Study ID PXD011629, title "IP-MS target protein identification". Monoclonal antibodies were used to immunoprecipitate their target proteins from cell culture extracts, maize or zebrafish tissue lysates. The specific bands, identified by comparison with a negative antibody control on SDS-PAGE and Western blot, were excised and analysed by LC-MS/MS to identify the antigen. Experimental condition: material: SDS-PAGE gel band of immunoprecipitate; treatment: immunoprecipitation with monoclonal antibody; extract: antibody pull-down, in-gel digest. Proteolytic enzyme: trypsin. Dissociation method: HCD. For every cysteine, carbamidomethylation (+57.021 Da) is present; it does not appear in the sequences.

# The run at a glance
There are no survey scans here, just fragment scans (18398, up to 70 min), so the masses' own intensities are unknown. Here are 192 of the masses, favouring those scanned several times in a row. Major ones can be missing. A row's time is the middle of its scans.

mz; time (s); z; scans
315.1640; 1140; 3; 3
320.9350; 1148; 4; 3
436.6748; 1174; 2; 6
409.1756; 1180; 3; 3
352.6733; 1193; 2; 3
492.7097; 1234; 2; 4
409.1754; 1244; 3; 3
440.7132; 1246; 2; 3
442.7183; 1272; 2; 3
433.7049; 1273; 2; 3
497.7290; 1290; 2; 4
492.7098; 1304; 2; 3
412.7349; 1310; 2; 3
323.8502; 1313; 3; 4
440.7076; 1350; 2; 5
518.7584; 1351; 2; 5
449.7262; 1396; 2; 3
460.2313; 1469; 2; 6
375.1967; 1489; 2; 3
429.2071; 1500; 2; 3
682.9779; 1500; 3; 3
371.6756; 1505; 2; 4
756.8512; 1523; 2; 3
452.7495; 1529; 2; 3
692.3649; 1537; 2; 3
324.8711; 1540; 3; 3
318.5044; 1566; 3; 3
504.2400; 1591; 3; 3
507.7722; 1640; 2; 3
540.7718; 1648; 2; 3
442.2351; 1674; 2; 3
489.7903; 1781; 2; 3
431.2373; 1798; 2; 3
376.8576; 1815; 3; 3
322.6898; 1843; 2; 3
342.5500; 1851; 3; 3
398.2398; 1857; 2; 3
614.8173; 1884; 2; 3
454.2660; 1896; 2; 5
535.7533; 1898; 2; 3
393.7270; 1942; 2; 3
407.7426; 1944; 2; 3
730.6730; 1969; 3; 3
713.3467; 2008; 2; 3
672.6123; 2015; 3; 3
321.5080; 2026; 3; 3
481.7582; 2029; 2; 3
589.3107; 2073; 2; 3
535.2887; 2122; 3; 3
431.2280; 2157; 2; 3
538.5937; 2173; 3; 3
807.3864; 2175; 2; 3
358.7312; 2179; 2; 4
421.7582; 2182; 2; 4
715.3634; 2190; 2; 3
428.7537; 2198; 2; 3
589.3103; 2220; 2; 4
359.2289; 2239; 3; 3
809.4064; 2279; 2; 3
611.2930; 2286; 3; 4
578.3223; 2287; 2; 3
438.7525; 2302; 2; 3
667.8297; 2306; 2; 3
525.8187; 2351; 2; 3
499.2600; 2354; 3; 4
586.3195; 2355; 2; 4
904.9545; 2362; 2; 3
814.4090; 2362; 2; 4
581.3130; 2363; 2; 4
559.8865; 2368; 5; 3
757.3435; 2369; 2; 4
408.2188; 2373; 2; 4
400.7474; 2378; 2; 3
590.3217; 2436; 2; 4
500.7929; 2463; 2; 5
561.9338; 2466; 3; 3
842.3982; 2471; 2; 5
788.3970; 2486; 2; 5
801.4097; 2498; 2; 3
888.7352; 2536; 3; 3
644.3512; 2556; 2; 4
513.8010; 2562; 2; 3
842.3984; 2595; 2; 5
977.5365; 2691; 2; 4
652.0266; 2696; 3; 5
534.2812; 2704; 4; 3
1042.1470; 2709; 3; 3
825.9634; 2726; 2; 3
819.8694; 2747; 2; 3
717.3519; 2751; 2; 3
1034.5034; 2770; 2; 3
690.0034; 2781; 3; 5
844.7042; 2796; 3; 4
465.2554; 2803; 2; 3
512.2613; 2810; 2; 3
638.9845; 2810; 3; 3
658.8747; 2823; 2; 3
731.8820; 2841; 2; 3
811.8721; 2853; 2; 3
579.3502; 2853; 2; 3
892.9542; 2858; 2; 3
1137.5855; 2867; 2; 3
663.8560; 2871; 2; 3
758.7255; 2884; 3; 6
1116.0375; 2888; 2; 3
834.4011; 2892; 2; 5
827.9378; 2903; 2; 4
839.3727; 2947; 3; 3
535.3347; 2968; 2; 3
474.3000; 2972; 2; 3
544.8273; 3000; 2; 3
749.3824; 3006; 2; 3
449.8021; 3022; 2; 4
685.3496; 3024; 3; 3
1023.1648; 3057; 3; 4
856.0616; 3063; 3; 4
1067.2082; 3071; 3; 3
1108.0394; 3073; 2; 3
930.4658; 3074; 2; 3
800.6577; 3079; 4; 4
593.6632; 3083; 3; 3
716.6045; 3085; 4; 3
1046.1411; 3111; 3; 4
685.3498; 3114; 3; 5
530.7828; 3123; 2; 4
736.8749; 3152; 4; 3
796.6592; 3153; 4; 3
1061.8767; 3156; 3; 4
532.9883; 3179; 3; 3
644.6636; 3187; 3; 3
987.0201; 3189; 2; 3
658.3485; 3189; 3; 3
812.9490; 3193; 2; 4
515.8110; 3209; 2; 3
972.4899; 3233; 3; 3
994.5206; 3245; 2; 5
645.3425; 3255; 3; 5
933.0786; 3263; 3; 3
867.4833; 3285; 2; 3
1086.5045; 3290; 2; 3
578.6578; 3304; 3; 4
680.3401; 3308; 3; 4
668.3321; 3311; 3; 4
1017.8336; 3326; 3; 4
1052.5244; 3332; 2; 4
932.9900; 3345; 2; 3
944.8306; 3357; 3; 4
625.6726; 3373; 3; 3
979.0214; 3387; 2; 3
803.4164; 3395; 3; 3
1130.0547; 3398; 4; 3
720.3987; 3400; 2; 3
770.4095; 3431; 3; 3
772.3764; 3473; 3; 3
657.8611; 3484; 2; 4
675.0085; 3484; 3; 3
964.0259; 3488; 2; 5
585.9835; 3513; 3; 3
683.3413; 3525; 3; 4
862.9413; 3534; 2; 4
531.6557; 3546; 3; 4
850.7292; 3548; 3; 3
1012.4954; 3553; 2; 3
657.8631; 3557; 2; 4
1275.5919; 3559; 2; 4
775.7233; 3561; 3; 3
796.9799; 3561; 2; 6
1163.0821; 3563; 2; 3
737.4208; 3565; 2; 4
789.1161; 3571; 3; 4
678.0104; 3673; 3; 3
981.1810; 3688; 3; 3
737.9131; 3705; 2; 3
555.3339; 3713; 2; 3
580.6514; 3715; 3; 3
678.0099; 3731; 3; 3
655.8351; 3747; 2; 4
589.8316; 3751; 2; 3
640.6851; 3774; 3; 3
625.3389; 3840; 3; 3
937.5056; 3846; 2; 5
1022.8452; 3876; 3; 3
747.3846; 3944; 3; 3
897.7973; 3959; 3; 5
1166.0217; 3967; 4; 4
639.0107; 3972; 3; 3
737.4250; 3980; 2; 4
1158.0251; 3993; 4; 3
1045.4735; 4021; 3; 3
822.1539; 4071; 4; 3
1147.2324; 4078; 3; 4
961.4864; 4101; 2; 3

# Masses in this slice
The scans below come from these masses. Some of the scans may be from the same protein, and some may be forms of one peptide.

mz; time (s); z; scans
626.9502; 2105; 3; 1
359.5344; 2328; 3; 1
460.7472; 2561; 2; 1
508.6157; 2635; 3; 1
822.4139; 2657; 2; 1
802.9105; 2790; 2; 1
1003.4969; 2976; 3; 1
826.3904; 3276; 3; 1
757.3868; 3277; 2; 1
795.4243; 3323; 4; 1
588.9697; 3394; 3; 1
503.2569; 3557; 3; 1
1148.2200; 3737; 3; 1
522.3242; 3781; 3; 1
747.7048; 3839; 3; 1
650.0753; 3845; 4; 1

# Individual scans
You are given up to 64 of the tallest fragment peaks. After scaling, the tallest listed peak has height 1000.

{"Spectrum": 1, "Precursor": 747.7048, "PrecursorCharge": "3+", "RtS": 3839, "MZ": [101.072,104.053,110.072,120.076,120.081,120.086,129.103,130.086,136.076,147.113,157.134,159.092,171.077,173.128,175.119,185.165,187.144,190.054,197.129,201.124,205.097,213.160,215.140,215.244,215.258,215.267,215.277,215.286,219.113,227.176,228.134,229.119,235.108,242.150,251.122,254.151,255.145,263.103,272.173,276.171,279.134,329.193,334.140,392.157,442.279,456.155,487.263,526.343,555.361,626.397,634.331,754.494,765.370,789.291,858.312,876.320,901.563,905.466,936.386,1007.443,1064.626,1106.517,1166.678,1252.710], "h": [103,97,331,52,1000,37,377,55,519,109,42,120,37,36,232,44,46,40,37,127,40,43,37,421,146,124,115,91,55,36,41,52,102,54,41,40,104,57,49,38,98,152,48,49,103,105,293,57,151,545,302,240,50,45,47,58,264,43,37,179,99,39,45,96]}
Peaks accounted for: 175.119 -> y1+, 272.173 -> y2+, 329.193 -> y3+, 442.279 -> y4+, 555.361 -> y5+, 626.397 -> y6+, 754.494 -> y7+, 901.563 -> y8+, 1064.626 -> y9+, 1252.710 -> y11+, 190.054 -> b1+, 456.155 -> b3+, 789.291 -> b6+, 876.320 -> b7+, 255.145 -> y2-NH3+, 392.157 -> b3-CH4SO+, 858.312 -> b7-H2O+, 173.128 -> SL-CO internal, 201.124 -> SL internal, 227.176 -> LL internal, 235.108 -> FD-CO internal, 263.103 -> FD internal, 276.171 -> FK internal, 334.140 -> FDA internal, 104.053 -> imm M, 110.072 -> imm H, 120.081 -> imm F, 136.076 -> imm Y
Candidates, best first:
- (+42.01)-M(+15.99)EHFDASLSTYFKALLGPR (99%)
Protein: Very long chain fatty acid elongase 5 (ELOVL5, Q9NYP7, Homo sapiens)

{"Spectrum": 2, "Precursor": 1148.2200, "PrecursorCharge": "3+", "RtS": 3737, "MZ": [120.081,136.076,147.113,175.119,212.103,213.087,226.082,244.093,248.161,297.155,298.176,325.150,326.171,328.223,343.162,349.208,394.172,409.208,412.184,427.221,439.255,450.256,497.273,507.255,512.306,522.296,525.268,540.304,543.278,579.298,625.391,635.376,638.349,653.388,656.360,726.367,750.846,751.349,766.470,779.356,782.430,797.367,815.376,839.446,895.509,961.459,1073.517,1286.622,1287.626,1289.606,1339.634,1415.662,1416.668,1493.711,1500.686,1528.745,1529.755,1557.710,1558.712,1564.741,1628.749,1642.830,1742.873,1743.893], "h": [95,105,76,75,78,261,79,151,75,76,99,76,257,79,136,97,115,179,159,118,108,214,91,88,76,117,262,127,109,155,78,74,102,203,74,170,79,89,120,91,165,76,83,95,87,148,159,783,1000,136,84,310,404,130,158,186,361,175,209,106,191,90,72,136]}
Peaks accounted for: 147.113 -> y1+, 248.161 -> y2+, 349.208 -> y3+, 450.256 -> y4+, 579.298 -> y5+, 726.367 -> y6+, 839.446 -> y7+, 1073.517 -> y9+, 1500.686 -> y13+, 750.846 -> y13++, 1557.710 -> y14+, 779.356 -> y14++, 1628.749 -> y15+, 244.093 -> b2+, 343.162 -> b3+, 543.278 -> b5+, 656.360 -> b6+, 1493.711 -> y14-CH4SO+, 1564.741 -> y15-CH4SO+, 226.082 -> b2-H2O+, 325.150 -> b3-H2O+, 412.184 -> b4-H2O+, 525.268 -> b5-H2O+, 638.349 -> b6-H2O+, 1339.634 -> b13-H2O+, 120.081 -> imm F, 751.349 -> y13++ iso1, 1558.712 -> y14+ iso1
Candidates, best first:
- ENVSILAEDLEGSLASSVAGPNSESM(+15.99)IFETTTK (99%)
Protein: Nuclear pore complex protein Nup133 (NUP133, Q8WUM0, Homo sapiens)

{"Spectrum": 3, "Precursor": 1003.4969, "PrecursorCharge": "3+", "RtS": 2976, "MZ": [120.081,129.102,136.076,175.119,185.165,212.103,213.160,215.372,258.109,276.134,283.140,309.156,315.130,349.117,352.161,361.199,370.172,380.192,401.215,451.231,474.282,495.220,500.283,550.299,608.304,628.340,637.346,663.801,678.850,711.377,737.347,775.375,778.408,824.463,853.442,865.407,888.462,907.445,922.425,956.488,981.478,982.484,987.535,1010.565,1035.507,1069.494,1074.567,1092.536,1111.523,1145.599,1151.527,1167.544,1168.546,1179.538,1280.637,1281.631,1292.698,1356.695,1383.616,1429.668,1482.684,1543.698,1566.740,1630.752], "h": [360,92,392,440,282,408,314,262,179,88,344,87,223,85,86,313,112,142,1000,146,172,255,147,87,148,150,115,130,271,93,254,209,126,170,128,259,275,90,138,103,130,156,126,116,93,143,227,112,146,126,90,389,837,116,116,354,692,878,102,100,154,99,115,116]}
Peaks accounted for: 175.119 -> y1+, 401.215 -> y3+, 500.283 -> y4+, 628.340 -> y5+, 775.375 -> y6+, 888.462 -> y7+, 987.535 -> y8+, 1074.567 -> y9+, 1145.599 -> y10+, 1356.695 -> y12+, 678.850 -> y12++, 550.299 -> b6+, 778.408 -> b8+, 907.445 -> b9+, 1035.507 -> b10+, 1092.536 -> b11+, 711.377 -> y6-CH4SO+, 824.463 -> y7-CH4SO+, 1010.565 -> y9-CH4SO+, 1292.698 -> y12-CH4SO+, 283.140 -> PNA internal, 309.156 -> PPN internal, 315.130 -> EQG internal, 370.172 -> PNAS internal, 380.192 -> APPN internal, 495.220 -> PPNAD internal, 608.304 -> PPNADL internal, 120.081 -> imm F
Candidates, best first:
- VAPPNADLEQGFQEGVPNASVIM(+15.99)QVPER (99%)
Protein: Mitochondrial fission factor (MFF, Q9GZY8, Homo sapiens)
Another precursor seems to contribute: VLYSNM(+15.99)LGEENTYLWR, charge 2, m/z 1002.48; its peaks: 213.160 -> b2+, 361.199 -> y2+, 474.282 -> y3+, 637.346 -> y4+, 981.478 -> y7+, 1167.544 -> y9+

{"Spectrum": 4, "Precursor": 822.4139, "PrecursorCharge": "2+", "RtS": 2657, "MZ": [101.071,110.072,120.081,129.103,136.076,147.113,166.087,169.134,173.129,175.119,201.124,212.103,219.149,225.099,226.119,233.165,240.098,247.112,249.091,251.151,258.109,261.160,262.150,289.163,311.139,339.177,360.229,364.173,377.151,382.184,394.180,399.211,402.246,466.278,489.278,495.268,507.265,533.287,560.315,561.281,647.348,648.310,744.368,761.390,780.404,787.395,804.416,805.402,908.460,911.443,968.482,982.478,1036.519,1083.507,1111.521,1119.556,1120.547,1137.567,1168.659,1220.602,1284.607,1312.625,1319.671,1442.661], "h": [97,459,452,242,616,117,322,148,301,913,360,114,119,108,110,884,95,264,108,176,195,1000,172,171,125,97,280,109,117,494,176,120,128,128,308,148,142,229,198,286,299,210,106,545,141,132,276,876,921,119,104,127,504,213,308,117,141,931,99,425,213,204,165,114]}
Peaks accounted for: 175.119 -> y1+, 289.163 -> y2+, 402.246 -> y3+, 489.278 -> y4+, 560.315 -> y5+, 647.348 -> y6+, 761.390 -> y7+, 908.460 -> y8+, 1036.519 -> y9+, 1137.567 -> y10+, 1284.607 -> y11+, 261.160 -> b2+, 360.229 -> b3+, 507.265 -> b4+, 744.368 -> y7-NH3+, 1119.556 -> y10-H2O+, 1120.547 -> y10-NH3+, 1220.602 -> y11-CH4SO+, 1319.671 -> y12-CH4SO+, 233.165 -> a2+, 173.129 -> SL-CO internal, 201.124 -> SL internal, 247.112 -> VM(+15.99) internal, 249.091 -> M(+15.99)T internal, 377.151 -> M(+15.99)TQ internal, 394.180 -> FVM(+15.99) internal, 101.071 -> imm Q, 120.081 -> imm F
Candidates, best first:
- IFVM(+15.99)TQFNSASLNR (99%)
Protein: Glucose-1-phosphate adenylyltransferase large subunit 2, chloroplastic/amyloplastic (AGP2, P55234, Zea mays)

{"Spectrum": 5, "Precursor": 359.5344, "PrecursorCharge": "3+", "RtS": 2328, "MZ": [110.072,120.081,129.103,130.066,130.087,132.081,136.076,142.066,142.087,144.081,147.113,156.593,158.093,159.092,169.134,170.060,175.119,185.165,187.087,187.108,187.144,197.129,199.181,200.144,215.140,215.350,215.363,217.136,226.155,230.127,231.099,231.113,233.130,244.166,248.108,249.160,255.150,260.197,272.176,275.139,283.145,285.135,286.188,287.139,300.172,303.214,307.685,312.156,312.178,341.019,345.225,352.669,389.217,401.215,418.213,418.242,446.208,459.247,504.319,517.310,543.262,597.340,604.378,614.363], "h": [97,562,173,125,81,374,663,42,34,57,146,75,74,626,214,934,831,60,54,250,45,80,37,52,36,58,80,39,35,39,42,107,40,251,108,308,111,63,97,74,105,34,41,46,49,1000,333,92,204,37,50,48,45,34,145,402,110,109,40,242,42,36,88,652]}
Peaks accounted for: 175.119 -> y1+, 303.214 -> y2+, 418.242 -> y3+, 517.310 -> y4+, 614.363 -> y5+, 307.685 -> y5++, 389.217 -> y6++, 300.172 -> b2+, 158.093 -> y1-NH3+, 286.188 -> y2-NH3+, 401.215 -> y3-NH3+, 597.340 -> y5-NH3+, 272.176 -> a2+, 169.134 -> PV-CO internal, 197.129 -> PV internal, 312.156 -> PVD internal, 136.076 -> imm Y, 159.092 -> imm W
Candidates, best first:
- WLYPVDKR (99%)
Protein: Lipid scramblase CLPTM1L (CLPTM1L, Q96KA5, Homo sapiens)

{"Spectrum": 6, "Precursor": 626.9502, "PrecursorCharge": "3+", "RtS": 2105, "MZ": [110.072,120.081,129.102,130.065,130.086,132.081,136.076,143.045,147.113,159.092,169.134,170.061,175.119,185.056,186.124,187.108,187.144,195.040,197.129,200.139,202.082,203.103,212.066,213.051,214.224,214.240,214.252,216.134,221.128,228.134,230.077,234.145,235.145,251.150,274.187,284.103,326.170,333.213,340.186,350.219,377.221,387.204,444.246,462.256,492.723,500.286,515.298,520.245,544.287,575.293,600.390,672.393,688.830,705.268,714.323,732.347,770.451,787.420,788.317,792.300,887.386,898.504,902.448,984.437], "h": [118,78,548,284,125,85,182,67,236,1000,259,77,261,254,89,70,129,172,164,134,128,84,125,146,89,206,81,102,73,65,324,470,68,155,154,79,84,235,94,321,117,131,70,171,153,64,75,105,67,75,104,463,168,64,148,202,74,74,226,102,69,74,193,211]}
Peaks accounted for: 147.113 -> y1+, 234.145 -> y2+, 333.213 -> y3+, 462.256 -> y4+, 672.393 -> y6+, 787.420 -> y7+, 902.448 -> y8+, 544.287 -> y10++, 688.830 -> y13++, 732.347 -> y14++, 230.077 -> b2+, 129.102 -> y1-H2O+, 130.086 -> y1-NH3+, 216.134 -> y2-H2O+, 444.246 -> y4-H2O+, 212.066 -> b2-H2O+, 213.051 -> b2-NH3+, 202.082 -> a2+, 186.124 -> GK internal, 187.108 -> VS internal, 326.170 -> DPI internal, 340.186 -> PIE internal, 159.092 -> imm W, 235.145 -> y2+ iso1
Candidates, best first:
- DNWSSSDGKDDPIEVSK (99%)
Protein: Nuclear pore complex protein Nup133 (NUP133, Q8WUM0, Homo sapiens)

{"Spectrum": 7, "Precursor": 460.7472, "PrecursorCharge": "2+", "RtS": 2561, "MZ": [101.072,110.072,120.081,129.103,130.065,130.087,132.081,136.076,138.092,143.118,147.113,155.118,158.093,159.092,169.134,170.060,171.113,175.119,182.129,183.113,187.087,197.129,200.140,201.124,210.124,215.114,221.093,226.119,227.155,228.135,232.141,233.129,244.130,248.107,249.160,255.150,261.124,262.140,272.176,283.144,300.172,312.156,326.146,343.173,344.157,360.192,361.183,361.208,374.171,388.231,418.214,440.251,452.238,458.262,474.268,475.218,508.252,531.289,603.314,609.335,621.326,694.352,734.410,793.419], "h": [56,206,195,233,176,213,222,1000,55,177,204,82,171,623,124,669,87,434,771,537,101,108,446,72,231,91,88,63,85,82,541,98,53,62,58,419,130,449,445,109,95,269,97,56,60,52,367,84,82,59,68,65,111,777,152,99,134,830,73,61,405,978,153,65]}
Against scan 5, this peptide measures about 156.10 Da lighter. The peaks in common include that scan's b2+. Shifted by that mass: that scan's y2+ to 147.113 (y1+ here), y3+ to 262.140 (y2+ here), y4+ to 361.208 (y3+ here), y5+ to 458.262 (y4+ here).
Peaks accounted for: 147.113 -> y1+, 262.140 -> y2+, 361.208 -> y3+, 458.262 -> y4+, 621.326 -> y5+, 734.410 -> y6+, 300.172 -> b2+, 129.103 -> y1-H2O+, 130.087 -> y1-NH3+, 244.130 -> y2-H2O+, 440.251 -> y4-H2O+, 603.314 -> y5-H2O+, 272.176 -> a2+, 452.238 -> parent-NH3++, 312.156 -> PVD internal, 360.192 -> YPV internal, 475.218 -> YPVD internal, 136.076 -> imm Y, 159.092 -> imm W
Candidates, best first:
- WLYPVDK (99%)
Protein: Lipid scramblase CLPTM1L (CLPTM1L, Q96KA5, Homo sapiens)

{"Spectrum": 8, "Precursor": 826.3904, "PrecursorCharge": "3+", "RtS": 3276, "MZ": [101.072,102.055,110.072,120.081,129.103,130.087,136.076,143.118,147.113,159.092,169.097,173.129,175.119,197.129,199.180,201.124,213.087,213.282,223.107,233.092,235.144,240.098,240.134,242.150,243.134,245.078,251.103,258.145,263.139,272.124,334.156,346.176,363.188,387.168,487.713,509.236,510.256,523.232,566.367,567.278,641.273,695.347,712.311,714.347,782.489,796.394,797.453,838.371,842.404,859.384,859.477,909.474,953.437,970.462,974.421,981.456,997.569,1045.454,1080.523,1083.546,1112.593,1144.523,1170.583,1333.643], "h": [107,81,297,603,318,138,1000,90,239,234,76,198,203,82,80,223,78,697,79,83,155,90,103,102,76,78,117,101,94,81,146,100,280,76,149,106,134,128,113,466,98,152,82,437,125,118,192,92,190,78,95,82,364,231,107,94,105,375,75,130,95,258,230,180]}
Peaks accounted for: 147.113 -> y1+, 363.188 -> y3+, 510.256 -> y4+, 567.278 -> y5+, 714.347 -> y6+, 842.404 -> y7+, 970.462 -> y8+, 1083.546 -> y9+, 1170.583 -> y10+, 1333.643 -> y11+, 334.156 -> b2+, 974.421 -> b7+, 487.713 -> b7++, 1045.454 -> b8+, 523.232 -> b8++, 1144.523 -> b9+, 129.103 -> y1-H2O+, 130.087 -> y1-NH3+, 258.145 -> y2-H2O+, 953.437 -> y8-NH3+, 981.456 -> b8-CH4SO+, 1080.523 -> b9-CH4SO+, 173.129 -> SL-CO internal, 201.124 -> SL internal, 223.107 -> YS-CO internal, 233.092 -> YS-H2O internal, 235.144 -> VY-CO internal, 242.150 -> LQ internal, 251.103 -> YS internal, 263.139 -> VY internal, 101.072 -> imm Q, 102.055 -> imm E, 110.072 -> imm H, 120.081 -> imm F, 136.076 -> imm Y, 159.092 -> imm W
Candidates, best first:
- FWIHM(+15.99)QDAVYSLQQFGFSEK (99%)
Protein: Lipid scramblase CLPTM1L (CLPTM1L, Q96KA5, Homo sapiens)

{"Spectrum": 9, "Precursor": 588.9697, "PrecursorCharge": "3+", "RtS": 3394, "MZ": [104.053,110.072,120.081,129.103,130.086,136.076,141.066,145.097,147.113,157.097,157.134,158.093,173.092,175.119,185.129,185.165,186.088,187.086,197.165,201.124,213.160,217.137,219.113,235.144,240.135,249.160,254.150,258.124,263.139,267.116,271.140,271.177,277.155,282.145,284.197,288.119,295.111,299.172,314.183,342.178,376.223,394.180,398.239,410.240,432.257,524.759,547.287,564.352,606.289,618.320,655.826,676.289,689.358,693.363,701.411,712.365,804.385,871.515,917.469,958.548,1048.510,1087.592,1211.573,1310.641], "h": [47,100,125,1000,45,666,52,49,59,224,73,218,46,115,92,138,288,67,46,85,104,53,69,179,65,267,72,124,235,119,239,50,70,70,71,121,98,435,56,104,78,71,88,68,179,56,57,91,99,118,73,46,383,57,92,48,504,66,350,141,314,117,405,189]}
Peaks accounted for: 147.113 -> y1+, 432.257 -> y3+, 547.287 -> y4+, 618.320 -> y5+, 689.358 -> y6+, 804.385 -> y7+, 917.469 -> y8+, 1048.510 -> y9+, 524.759 -> y9++, 1211.573 -> y10+, 606.289 -> y10++, 1310.641 -> y11+, 655.826 -> y11++, 712.365 -> y12++, 157.097 -> b2+, 271.140 -> b3+, 342.178 -> b4+, 130.086 -> y1-NH3+, 394.180 -> y7-NH3++, 129.103 -> a2+, 314.183 -> a4+, 157.134 -> AI-CO internal, 158.093 -> NA-CO internal, 185.129 -> AI internal, 185.165 -> IV-CO internal, 186.088 -> NA internal, 213.160 -> IV internal, 235.144 -> VY-CO internal, 263.139 -> VY internal, 267.116 -> YM-CO internal, 284.197 -> AIV internal, 295.111 -> YM internal, 299.172 -> NAI internal, 376.223 -> IVY internal, 398.239 -> VNAI internal, 104.053 -> imm M, 136.076 -> imm Y
Candidates, best first:
- GVNAIVYMIDAADREK (99%)
Protein: ADP-ribosylation factor-like protein 8B (ARL8B, Q9NVJ2, Homo sapiens)

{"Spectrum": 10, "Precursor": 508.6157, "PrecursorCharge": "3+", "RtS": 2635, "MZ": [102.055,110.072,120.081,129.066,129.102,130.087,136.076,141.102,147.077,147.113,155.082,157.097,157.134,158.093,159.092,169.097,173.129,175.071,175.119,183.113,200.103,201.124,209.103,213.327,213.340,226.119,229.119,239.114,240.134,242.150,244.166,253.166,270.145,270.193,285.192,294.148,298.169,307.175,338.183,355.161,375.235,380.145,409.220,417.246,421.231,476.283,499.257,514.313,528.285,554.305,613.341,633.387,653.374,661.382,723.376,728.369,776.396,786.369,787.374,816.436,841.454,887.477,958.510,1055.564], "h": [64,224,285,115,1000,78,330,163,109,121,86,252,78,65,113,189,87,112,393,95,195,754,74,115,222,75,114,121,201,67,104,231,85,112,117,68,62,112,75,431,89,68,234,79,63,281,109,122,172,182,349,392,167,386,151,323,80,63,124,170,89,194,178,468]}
Peaks accounted for: 175.119 -> y1+, 417.246 -> y3+, 554.305 -> y4+, 653.374 -> y5+, 816.436 -> y6+, 887.477 -> y7+, 958.510 -> y8+, 1055.564 -> y9+, 528.285 -> y9++, 157.097 -> b2+, 158.093 -> y1-NH3+, 338.183 -> b5-H2O+, 129.102 -> a2+, 200.103 -> AGA internal, 240.134 -> PAA internal, 242.150 -> GAI internal, 102.055 -> imm E, 110.072 -> imm H, 136.076 -> imm Y
Candidates, best first:
- GVAGAIPAAYVHIER (99%)
Protein: CDP-diacylglycerol--glycerol-3-phosphate 3-phosphatidyltransferase, mitochondrial (PGS1, Q32NB8, Homo sapiens)

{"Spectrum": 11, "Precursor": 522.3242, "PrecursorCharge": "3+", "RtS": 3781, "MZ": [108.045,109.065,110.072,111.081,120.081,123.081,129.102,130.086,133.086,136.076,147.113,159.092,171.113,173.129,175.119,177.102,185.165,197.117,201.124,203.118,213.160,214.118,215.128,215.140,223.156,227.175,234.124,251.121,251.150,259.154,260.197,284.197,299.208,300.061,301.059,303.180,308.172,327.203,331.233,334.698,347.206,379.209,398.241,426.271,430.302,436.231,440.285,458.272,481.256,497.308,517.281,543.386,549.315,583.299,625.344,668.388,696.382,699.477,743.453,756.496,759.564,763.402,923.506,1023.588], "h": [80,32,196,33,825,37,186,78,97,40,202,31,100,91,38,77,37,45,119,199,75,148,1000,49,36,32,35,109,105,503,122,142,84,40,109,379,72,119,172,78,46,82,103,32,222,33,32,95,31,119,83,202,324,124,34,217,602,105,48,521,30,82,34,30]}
Peaks accounted for: 147.113 -> y1+, 260.197 -> y2+, 331.233 -> y3+, 430.302 -> y4+, 543.386 -> y5+, 699.477 -> y7+, 756.496 -> y8+, 251.150 -> b2+, 308.172 -> b3+, 379.209 -> b4+, 549.315 -> b6+, 696.382 -> b7+, 923.506 -> b10+, 129.102 -> y1-H2O+, 130.086 -> y1-NH3+, 223.156 -> a2+, 668.388 -> a7+, 171.113 -> LG internal, 185.165 -> VL-CO internal, 213.160 -> VL internal, 214.118 -> GGV internal, 284.197 -> LVA internal, 327.203 -> LGGV internal, 110.072 -> imm H, 120.081 -> imm F
Candidates, best first:
- IHGALGFLGGVLVALK (99%)
Protein: Transmembrane protein 115 (TMEM115, Q12893, Homo sapiens)

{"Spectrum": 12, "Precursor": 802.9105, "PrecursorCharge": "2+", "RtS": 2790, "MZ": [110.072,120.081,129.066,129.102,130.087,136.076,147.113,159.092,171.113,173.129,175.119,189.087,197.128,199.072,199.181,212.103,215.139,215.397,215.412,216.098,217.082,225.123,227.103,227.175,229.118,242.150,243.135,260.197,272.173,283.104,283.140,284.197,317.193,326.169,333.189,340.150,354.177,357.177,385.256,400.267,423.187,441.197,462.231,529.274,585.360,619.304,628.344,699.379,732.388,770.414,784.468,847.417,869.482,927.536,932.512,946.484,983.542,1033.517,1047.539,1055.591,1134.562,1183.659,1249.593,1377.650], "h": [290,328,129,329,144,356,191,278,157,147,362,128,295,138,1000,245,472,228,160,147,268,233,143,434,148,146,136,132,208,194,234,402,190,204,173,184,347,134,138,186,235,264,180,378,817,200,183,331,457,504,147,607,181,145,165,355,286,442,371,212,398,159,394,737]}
Peaks accounted for: 147.113 -> y1+, 260.197 -> y2+, 585.360 -> y5+, 932.512 -> y8+, 1047.539 -> y9+, 243.135 -> b2+, 129.102 -> y1-H2O+, 130.087 -> y1-NH3+, 983.542 -> y9-CH4SO+, 1183.659 -> y11-CH4SO+, 225.123 -> b2-H2O+, 340.150 -> b3-H2O+, 441.197 -> b4-H2O+, 215.139 -> a2+
Candidates, best first:
- ELDTVDSM(+15.99)IPEVIK (90%)
Protein: Multidrug resistance-associated protein 1 (ABCC1, P33527, Homo sapiens)

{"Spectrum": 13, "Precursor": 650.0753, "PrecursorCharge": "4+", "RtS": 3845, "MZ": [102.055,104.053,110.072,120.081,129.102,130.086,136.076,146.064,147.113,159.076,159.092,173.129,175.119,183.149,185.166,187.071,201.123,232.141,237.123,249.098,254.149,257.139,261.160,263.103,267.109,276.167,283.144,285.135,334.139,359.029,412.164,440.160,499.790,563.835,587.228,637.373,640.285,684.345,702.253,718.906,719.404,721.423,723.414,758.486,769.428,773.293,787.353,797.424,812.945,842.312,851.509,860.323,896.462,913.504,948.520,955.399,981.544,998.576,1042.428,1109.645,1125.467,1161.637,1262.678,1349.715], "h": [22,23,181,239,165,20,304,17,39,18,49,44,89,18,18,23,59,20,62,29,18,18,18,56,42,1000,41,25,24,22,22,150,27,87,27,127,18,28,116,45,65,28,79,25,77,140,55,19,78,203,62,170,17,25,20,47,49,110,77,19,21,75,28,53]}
Peaks accounted for: 175.119 -> y1+, 276.167 -> y2+, 998.576 -> y9+, 499.790 -> y9++, 563.835 -> y10++, 637.373 -> y11++, 718.906 -> y12++, 769.428 -> y13++, 812.945 -> y14++, 948.520 -> y17++, 440.160 -> b3+, 587.228 -> b4+, 702.253 -> b5+, 773.293 -> b6+, 860.323 -> b7+, 797.424 -> y7-NH3+, 981.544 -> y9-NH3+, 1109.645 -> y10-NH3+, 842.312 -> b7-H2O+, 955.399 -> b8-H2O+, 1042.428 -> b9-H2O+, 146.064 -> a1+, 412.164 -> a3+, 159.076 -> AS internal, 173.129 -> SL-CO internal, 187.071 -> DA internal, 201.123 -> SL internal, 249.098 -> EH-H2O internal, 257.139 -> HF-CO internal, 263.103 -> FD internal, 267.109 -> EH internal, 285.135 -> HF internal, 334.139 -> FDA internal, 102.055 -> imm E, 104.053 -> imm M, 110.072 -> imm H, 120.081 -> imm F, 136.076 -> imm Y, 719.404 -> y12++ iso1
Candidates, best first:
- (+42.01)-MEHFDASLSTYFKALLGPRDTR (99%)
Protein: Very long chain fatty acid elongase 5 (ELOVL5, Q9NYP7, Homo sapiens)

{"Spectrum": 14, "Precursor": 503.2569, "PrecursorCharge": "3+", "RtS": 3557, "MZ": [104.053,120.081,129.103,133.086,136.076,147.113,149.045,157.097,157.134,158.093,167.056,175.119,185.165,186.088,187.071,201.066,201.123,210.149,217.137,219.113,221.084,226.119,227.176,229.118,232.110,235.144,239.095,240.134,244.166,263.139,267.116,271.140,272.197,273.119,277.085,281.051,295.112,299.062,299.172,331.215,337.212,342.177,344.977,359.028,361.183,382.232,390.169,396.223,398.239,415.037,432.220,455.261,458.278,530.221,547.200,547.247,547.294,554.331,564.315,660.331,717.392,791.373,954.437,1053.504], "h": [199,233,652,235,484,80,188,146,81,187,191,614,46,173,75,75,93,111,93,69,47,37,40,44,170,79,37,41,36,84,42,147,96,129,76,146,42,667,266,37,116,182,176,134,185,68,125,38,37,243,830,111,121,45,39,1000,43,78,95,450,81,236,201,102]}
Compared with scan 9, this peptide measures about 257.14 Da lighter. The peaks in common include that scan's b2+, b3+ and b4+. Moved by the same mass: that scan's y3+ to 175.119 (y1+ here), y5+ to 361.183 (y3+ here), y6+ to 432.220 (y4+ here), y7+ to 547.247 (y5+ here), y8+ to 660.331 (y6+ here).
Peaks accounted for: 175.119 -> y1+, 361.183 -> y3+, 432.220 -> y4+, 547.247 -> y5+, 660.331 -> y6+, 791.373 -> y7+, 954.437 -> y8+, 1053.504 -> y9+, 157.097 -> b2+, 271.140 -> b3+, 342.177 -> b4+, 455.261 -> b5+, 554.331 -> b6+, 717.392 -> b7+, 158.093 -> y1-NH3+, 273.119 -> y2-NH3+, 530.221 -> y5-NH3+, 129.103 -> a2+, 186.088 -> NA internal, 187.071 -> DA internal, 201.123 -> ID-CO internal, 229.118 -> ID internal, 235.144 -> VY-CO internal, 263.139 -> VY internal, 267.116 -> YM-CO internal, 295.112 -> YM internal, 299.172 -> NAI internal, 398.239 -> VNAI internal, 104.053 -> imm M, 136.076 -> imm Y
Candidates, best first:
- GVNAIVYMIDAADR (99%)
Protein: ADP-ribosylation factor-like protein 8B (ARL8B, Q9NVJ2, Homo sapiens)

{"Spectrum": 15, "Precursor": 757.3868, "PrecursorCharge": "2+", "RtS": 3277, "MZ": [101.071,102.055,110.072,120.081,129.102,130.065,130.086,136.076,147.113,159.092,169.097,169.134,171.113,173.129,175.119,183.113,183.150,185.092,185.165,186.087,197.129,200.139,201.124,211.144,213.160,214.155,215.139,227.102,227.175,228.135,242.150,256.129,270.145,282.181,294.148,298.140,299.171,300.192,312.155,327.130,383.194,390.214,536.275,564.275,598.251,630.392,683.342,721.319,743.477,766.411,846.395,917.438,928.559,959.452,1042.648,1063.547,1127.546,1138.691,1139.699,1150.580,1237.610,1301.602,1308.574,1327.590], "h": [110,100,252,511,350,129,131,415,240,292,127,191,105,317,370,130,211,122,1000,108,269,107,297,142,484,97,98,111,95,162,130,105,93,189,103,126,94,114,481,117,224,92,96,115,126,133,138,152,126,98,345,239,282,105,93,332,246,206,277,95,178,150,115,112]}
Peaks accounted for: 147.113 -> y1+, 294.148 -> y2+, 536.275 -> y4+, 683.342 -> y5+, 959.452 -> y7+, 1127.546 -> y9+, 564.275 -> y9++, 1301.602 -> y11+, 213.160 -> b2+, 300.192 -> b3+, 129.102 -> y1-H2O+, 130.086 -> y1-NH3+, 766.411 -> y6-CH4SO+, 1063.547 -> y9-CH4SO+, 1150.580 -> y10-CH4SO+, 1237.610 -> y11-CH4SO+, 282.181 -> b3-H2O+, 185.165 -> a2+, 256.129 -> SPA internal, 298.140 -> PAE internal, 721.319 -> PAEFFE internal, 102.055 -> imm E, 120.081 -> imm F
Candidates, best first:
- VLSSPAEFFELM(+15.99)K (99%)
Protein: CDP-diacylglycerol--glycerol-3-phosphate 3-phosphatidyltransferase, mitochondrial (PGS1, Q32NB8, Homo sapiens)
Another precursor seems to contribute: QLENGTTLGQSPLGQIQLTIR, charge 3, m/z 756.42; its peaks: 175.119 -> y1+, 242.150 -> b2+, 630.392 -> y5+, 743.477 -> y6+, 928.559 -> y8+, 1138.691 -> y10+

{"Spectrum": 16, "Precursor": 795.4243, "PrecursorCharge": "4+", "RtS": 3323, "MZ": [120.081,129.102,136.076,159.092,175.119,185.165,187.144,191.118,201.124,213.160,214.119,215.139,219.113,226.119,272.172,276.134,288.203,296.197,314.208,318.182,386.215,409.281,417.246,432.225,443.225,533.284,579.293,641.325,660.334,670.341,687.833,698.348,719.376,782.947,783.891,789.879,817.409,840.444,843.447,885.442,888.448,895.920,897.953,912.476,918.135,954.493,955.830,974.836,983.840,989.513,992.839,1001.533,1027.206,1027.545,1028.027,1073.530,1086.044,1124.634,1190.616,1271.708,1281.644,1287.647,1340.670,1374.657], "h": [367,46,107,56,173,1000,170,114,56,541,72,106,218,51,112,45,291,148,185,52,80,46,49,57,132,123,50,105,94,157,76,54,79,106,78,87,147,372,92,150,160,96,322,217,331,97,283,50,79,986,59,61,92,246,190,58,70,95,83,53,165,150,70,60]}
Peaks accounted for: 175.119 -> y1+, 288.203 -> y2+, 417.246 -> y3+, 660.334 -> y5+, 885.442 -> y7+, 443.225 -> y7++, 1281.644 -> y11+, 641.325 -> y11++, 719.376 -> y12++, 783.891 -> y13++, 840.444 -> y14++, 897.953 -> y15++, 954.493 -> y16++, 1028.027 -> y17++, 1190.616 -> y20++, 918.135 -> y23+++, 955.830 -> y24+++, 989.513 -> y25+++, 1027.206 -> y26+++, 213.160 -> b2+, 314.208 -> b3+, 1124.634 -> b10+, 1271.708 -> b11+, 296.197 -> b3-H2O+, 409.281 -> b4-H2O+, 185.165 -> a2+, 187.144 -> LT-CO internal, 201.124 -> LS internal, 215.139 -> LT internal, 226.119 -> PQ internal, 120.081 -> imm F, 1027.545 -> y26+++ iso1
Candidates, best first:
- VLTLSERPLDFLDLERPPTTPQNEEIR (99%)
Protein: Mitochondrial fission factor (MFF, Q9GZY8, Homo sapiens)
Another precursor seems to contribute: FAVNFQTGFSGNDIAFHFNPR, charge 3, m/z 796.05; its peaks: 219.113 -> b2+, 272.172 -> y2+, 318.182 -> b3+, 386.215 -> y3+, 432.225 -> b4+, 533.284 -> y4+, 579.293 -> b5+, 670.341 -> y5+, 817.409 -> y6+, 888.448 -> y7+, 1001.533 -> y8+, 1374.657 -> y12+

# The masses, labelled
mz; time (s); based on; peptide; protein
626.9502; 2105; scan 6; DNWSSSDGKDDPIEVSK; NUP133
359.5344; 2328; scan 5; WLYPVDKR; CLPTM1L
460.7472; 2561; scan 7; WLYPVDK; CLPTM1L
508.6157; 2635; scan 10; GVAGAIPAAYVHIER; PGS1
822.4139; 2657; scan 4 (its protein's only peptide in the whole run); IFVM(+15.99)TQFNSASLNR; AGP2 (rests on one peptide)
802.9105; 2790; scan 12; ELDTVDSM(+15.99)IPEVIK; ABCC1
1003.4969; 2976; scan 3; VAPPNADLEQGFQEGVPNASVIM(+15.99)QVPER; MFF
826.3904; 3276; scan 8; FWIHM(+15.99)QDAVYSLQQFGFSEK; CLPTM1L
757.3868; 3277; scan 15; VLSSPAEFFELM(+15.99)K; PGS1
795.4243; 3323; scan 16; VLTLSERPLDFLDLERPPTTPQNEEIR; MFF
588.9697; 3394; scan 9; GVNAIVYMIDAADREK; ARL8B
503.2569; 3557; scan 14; GVNAIVYMIDAADR; ARL8B
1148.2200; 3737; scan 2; ENVSILAEDLEGSLASSVAGPNSESM(+15.99)IFETTTK; NUP133
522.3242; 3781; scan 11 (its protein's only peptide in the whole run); IHGALGFLGGVLVALK; TMEM115 (rests on one peptide)
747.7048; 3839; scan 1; (+42.01)-M(+15.99)EHFDASLSTYFKALLGPR; ELOVL5
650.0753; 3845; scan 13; (+42.01)-MEHFDASLSTYFKALLGPRDTR; ELOVL5

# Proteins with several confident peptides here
- Scans 1 and 13: 2 peptides of Very long chain fatty acid elongase 5 (ELOVL5, Q9NYP7, Homo sapiens). These scans cover residues 1-22 of its 299 residues.
- Scans 2 and 6: 2 peptides of Nuclear pore complex protein Nup133 (NUP133, Q8WUM0, Homo sapiens). These scans cover residues 477-509 and 1081-1097 of its 1156 residues.
- Scans 3 and 16: 2 peptides of Mitochondrial fission factor (MFF, Q9GZY8, Homo sapiens). These scans cover residues 55-82 and 119-145 of its 342 residues.
- Scans 5, 7 and 8: 3 peptides of Lipid scramblase CLPTM1L (CLPTM1L, Q96KA5, Homo sapiens). These scans cover residues 251-270 and 511-518 of its 538 residues.
- Scans 9 and 14: 2 peptides of ADP-ribosylation factor-like protein 8B (ARL8B, Q9NVJ2, Homo sapiens). These scans cover residues 88-103 of its 186 residues.
- Scans 10 and 15: 2 peptides of CDP-diacylglycerol--glycerol-3-phosphate 3-phosphatidyltransferase, mitochondrial (PGS1, Q32NB8, Homo sapiens). These scans cover residues 99-111 and 423-437 of its 556 residues.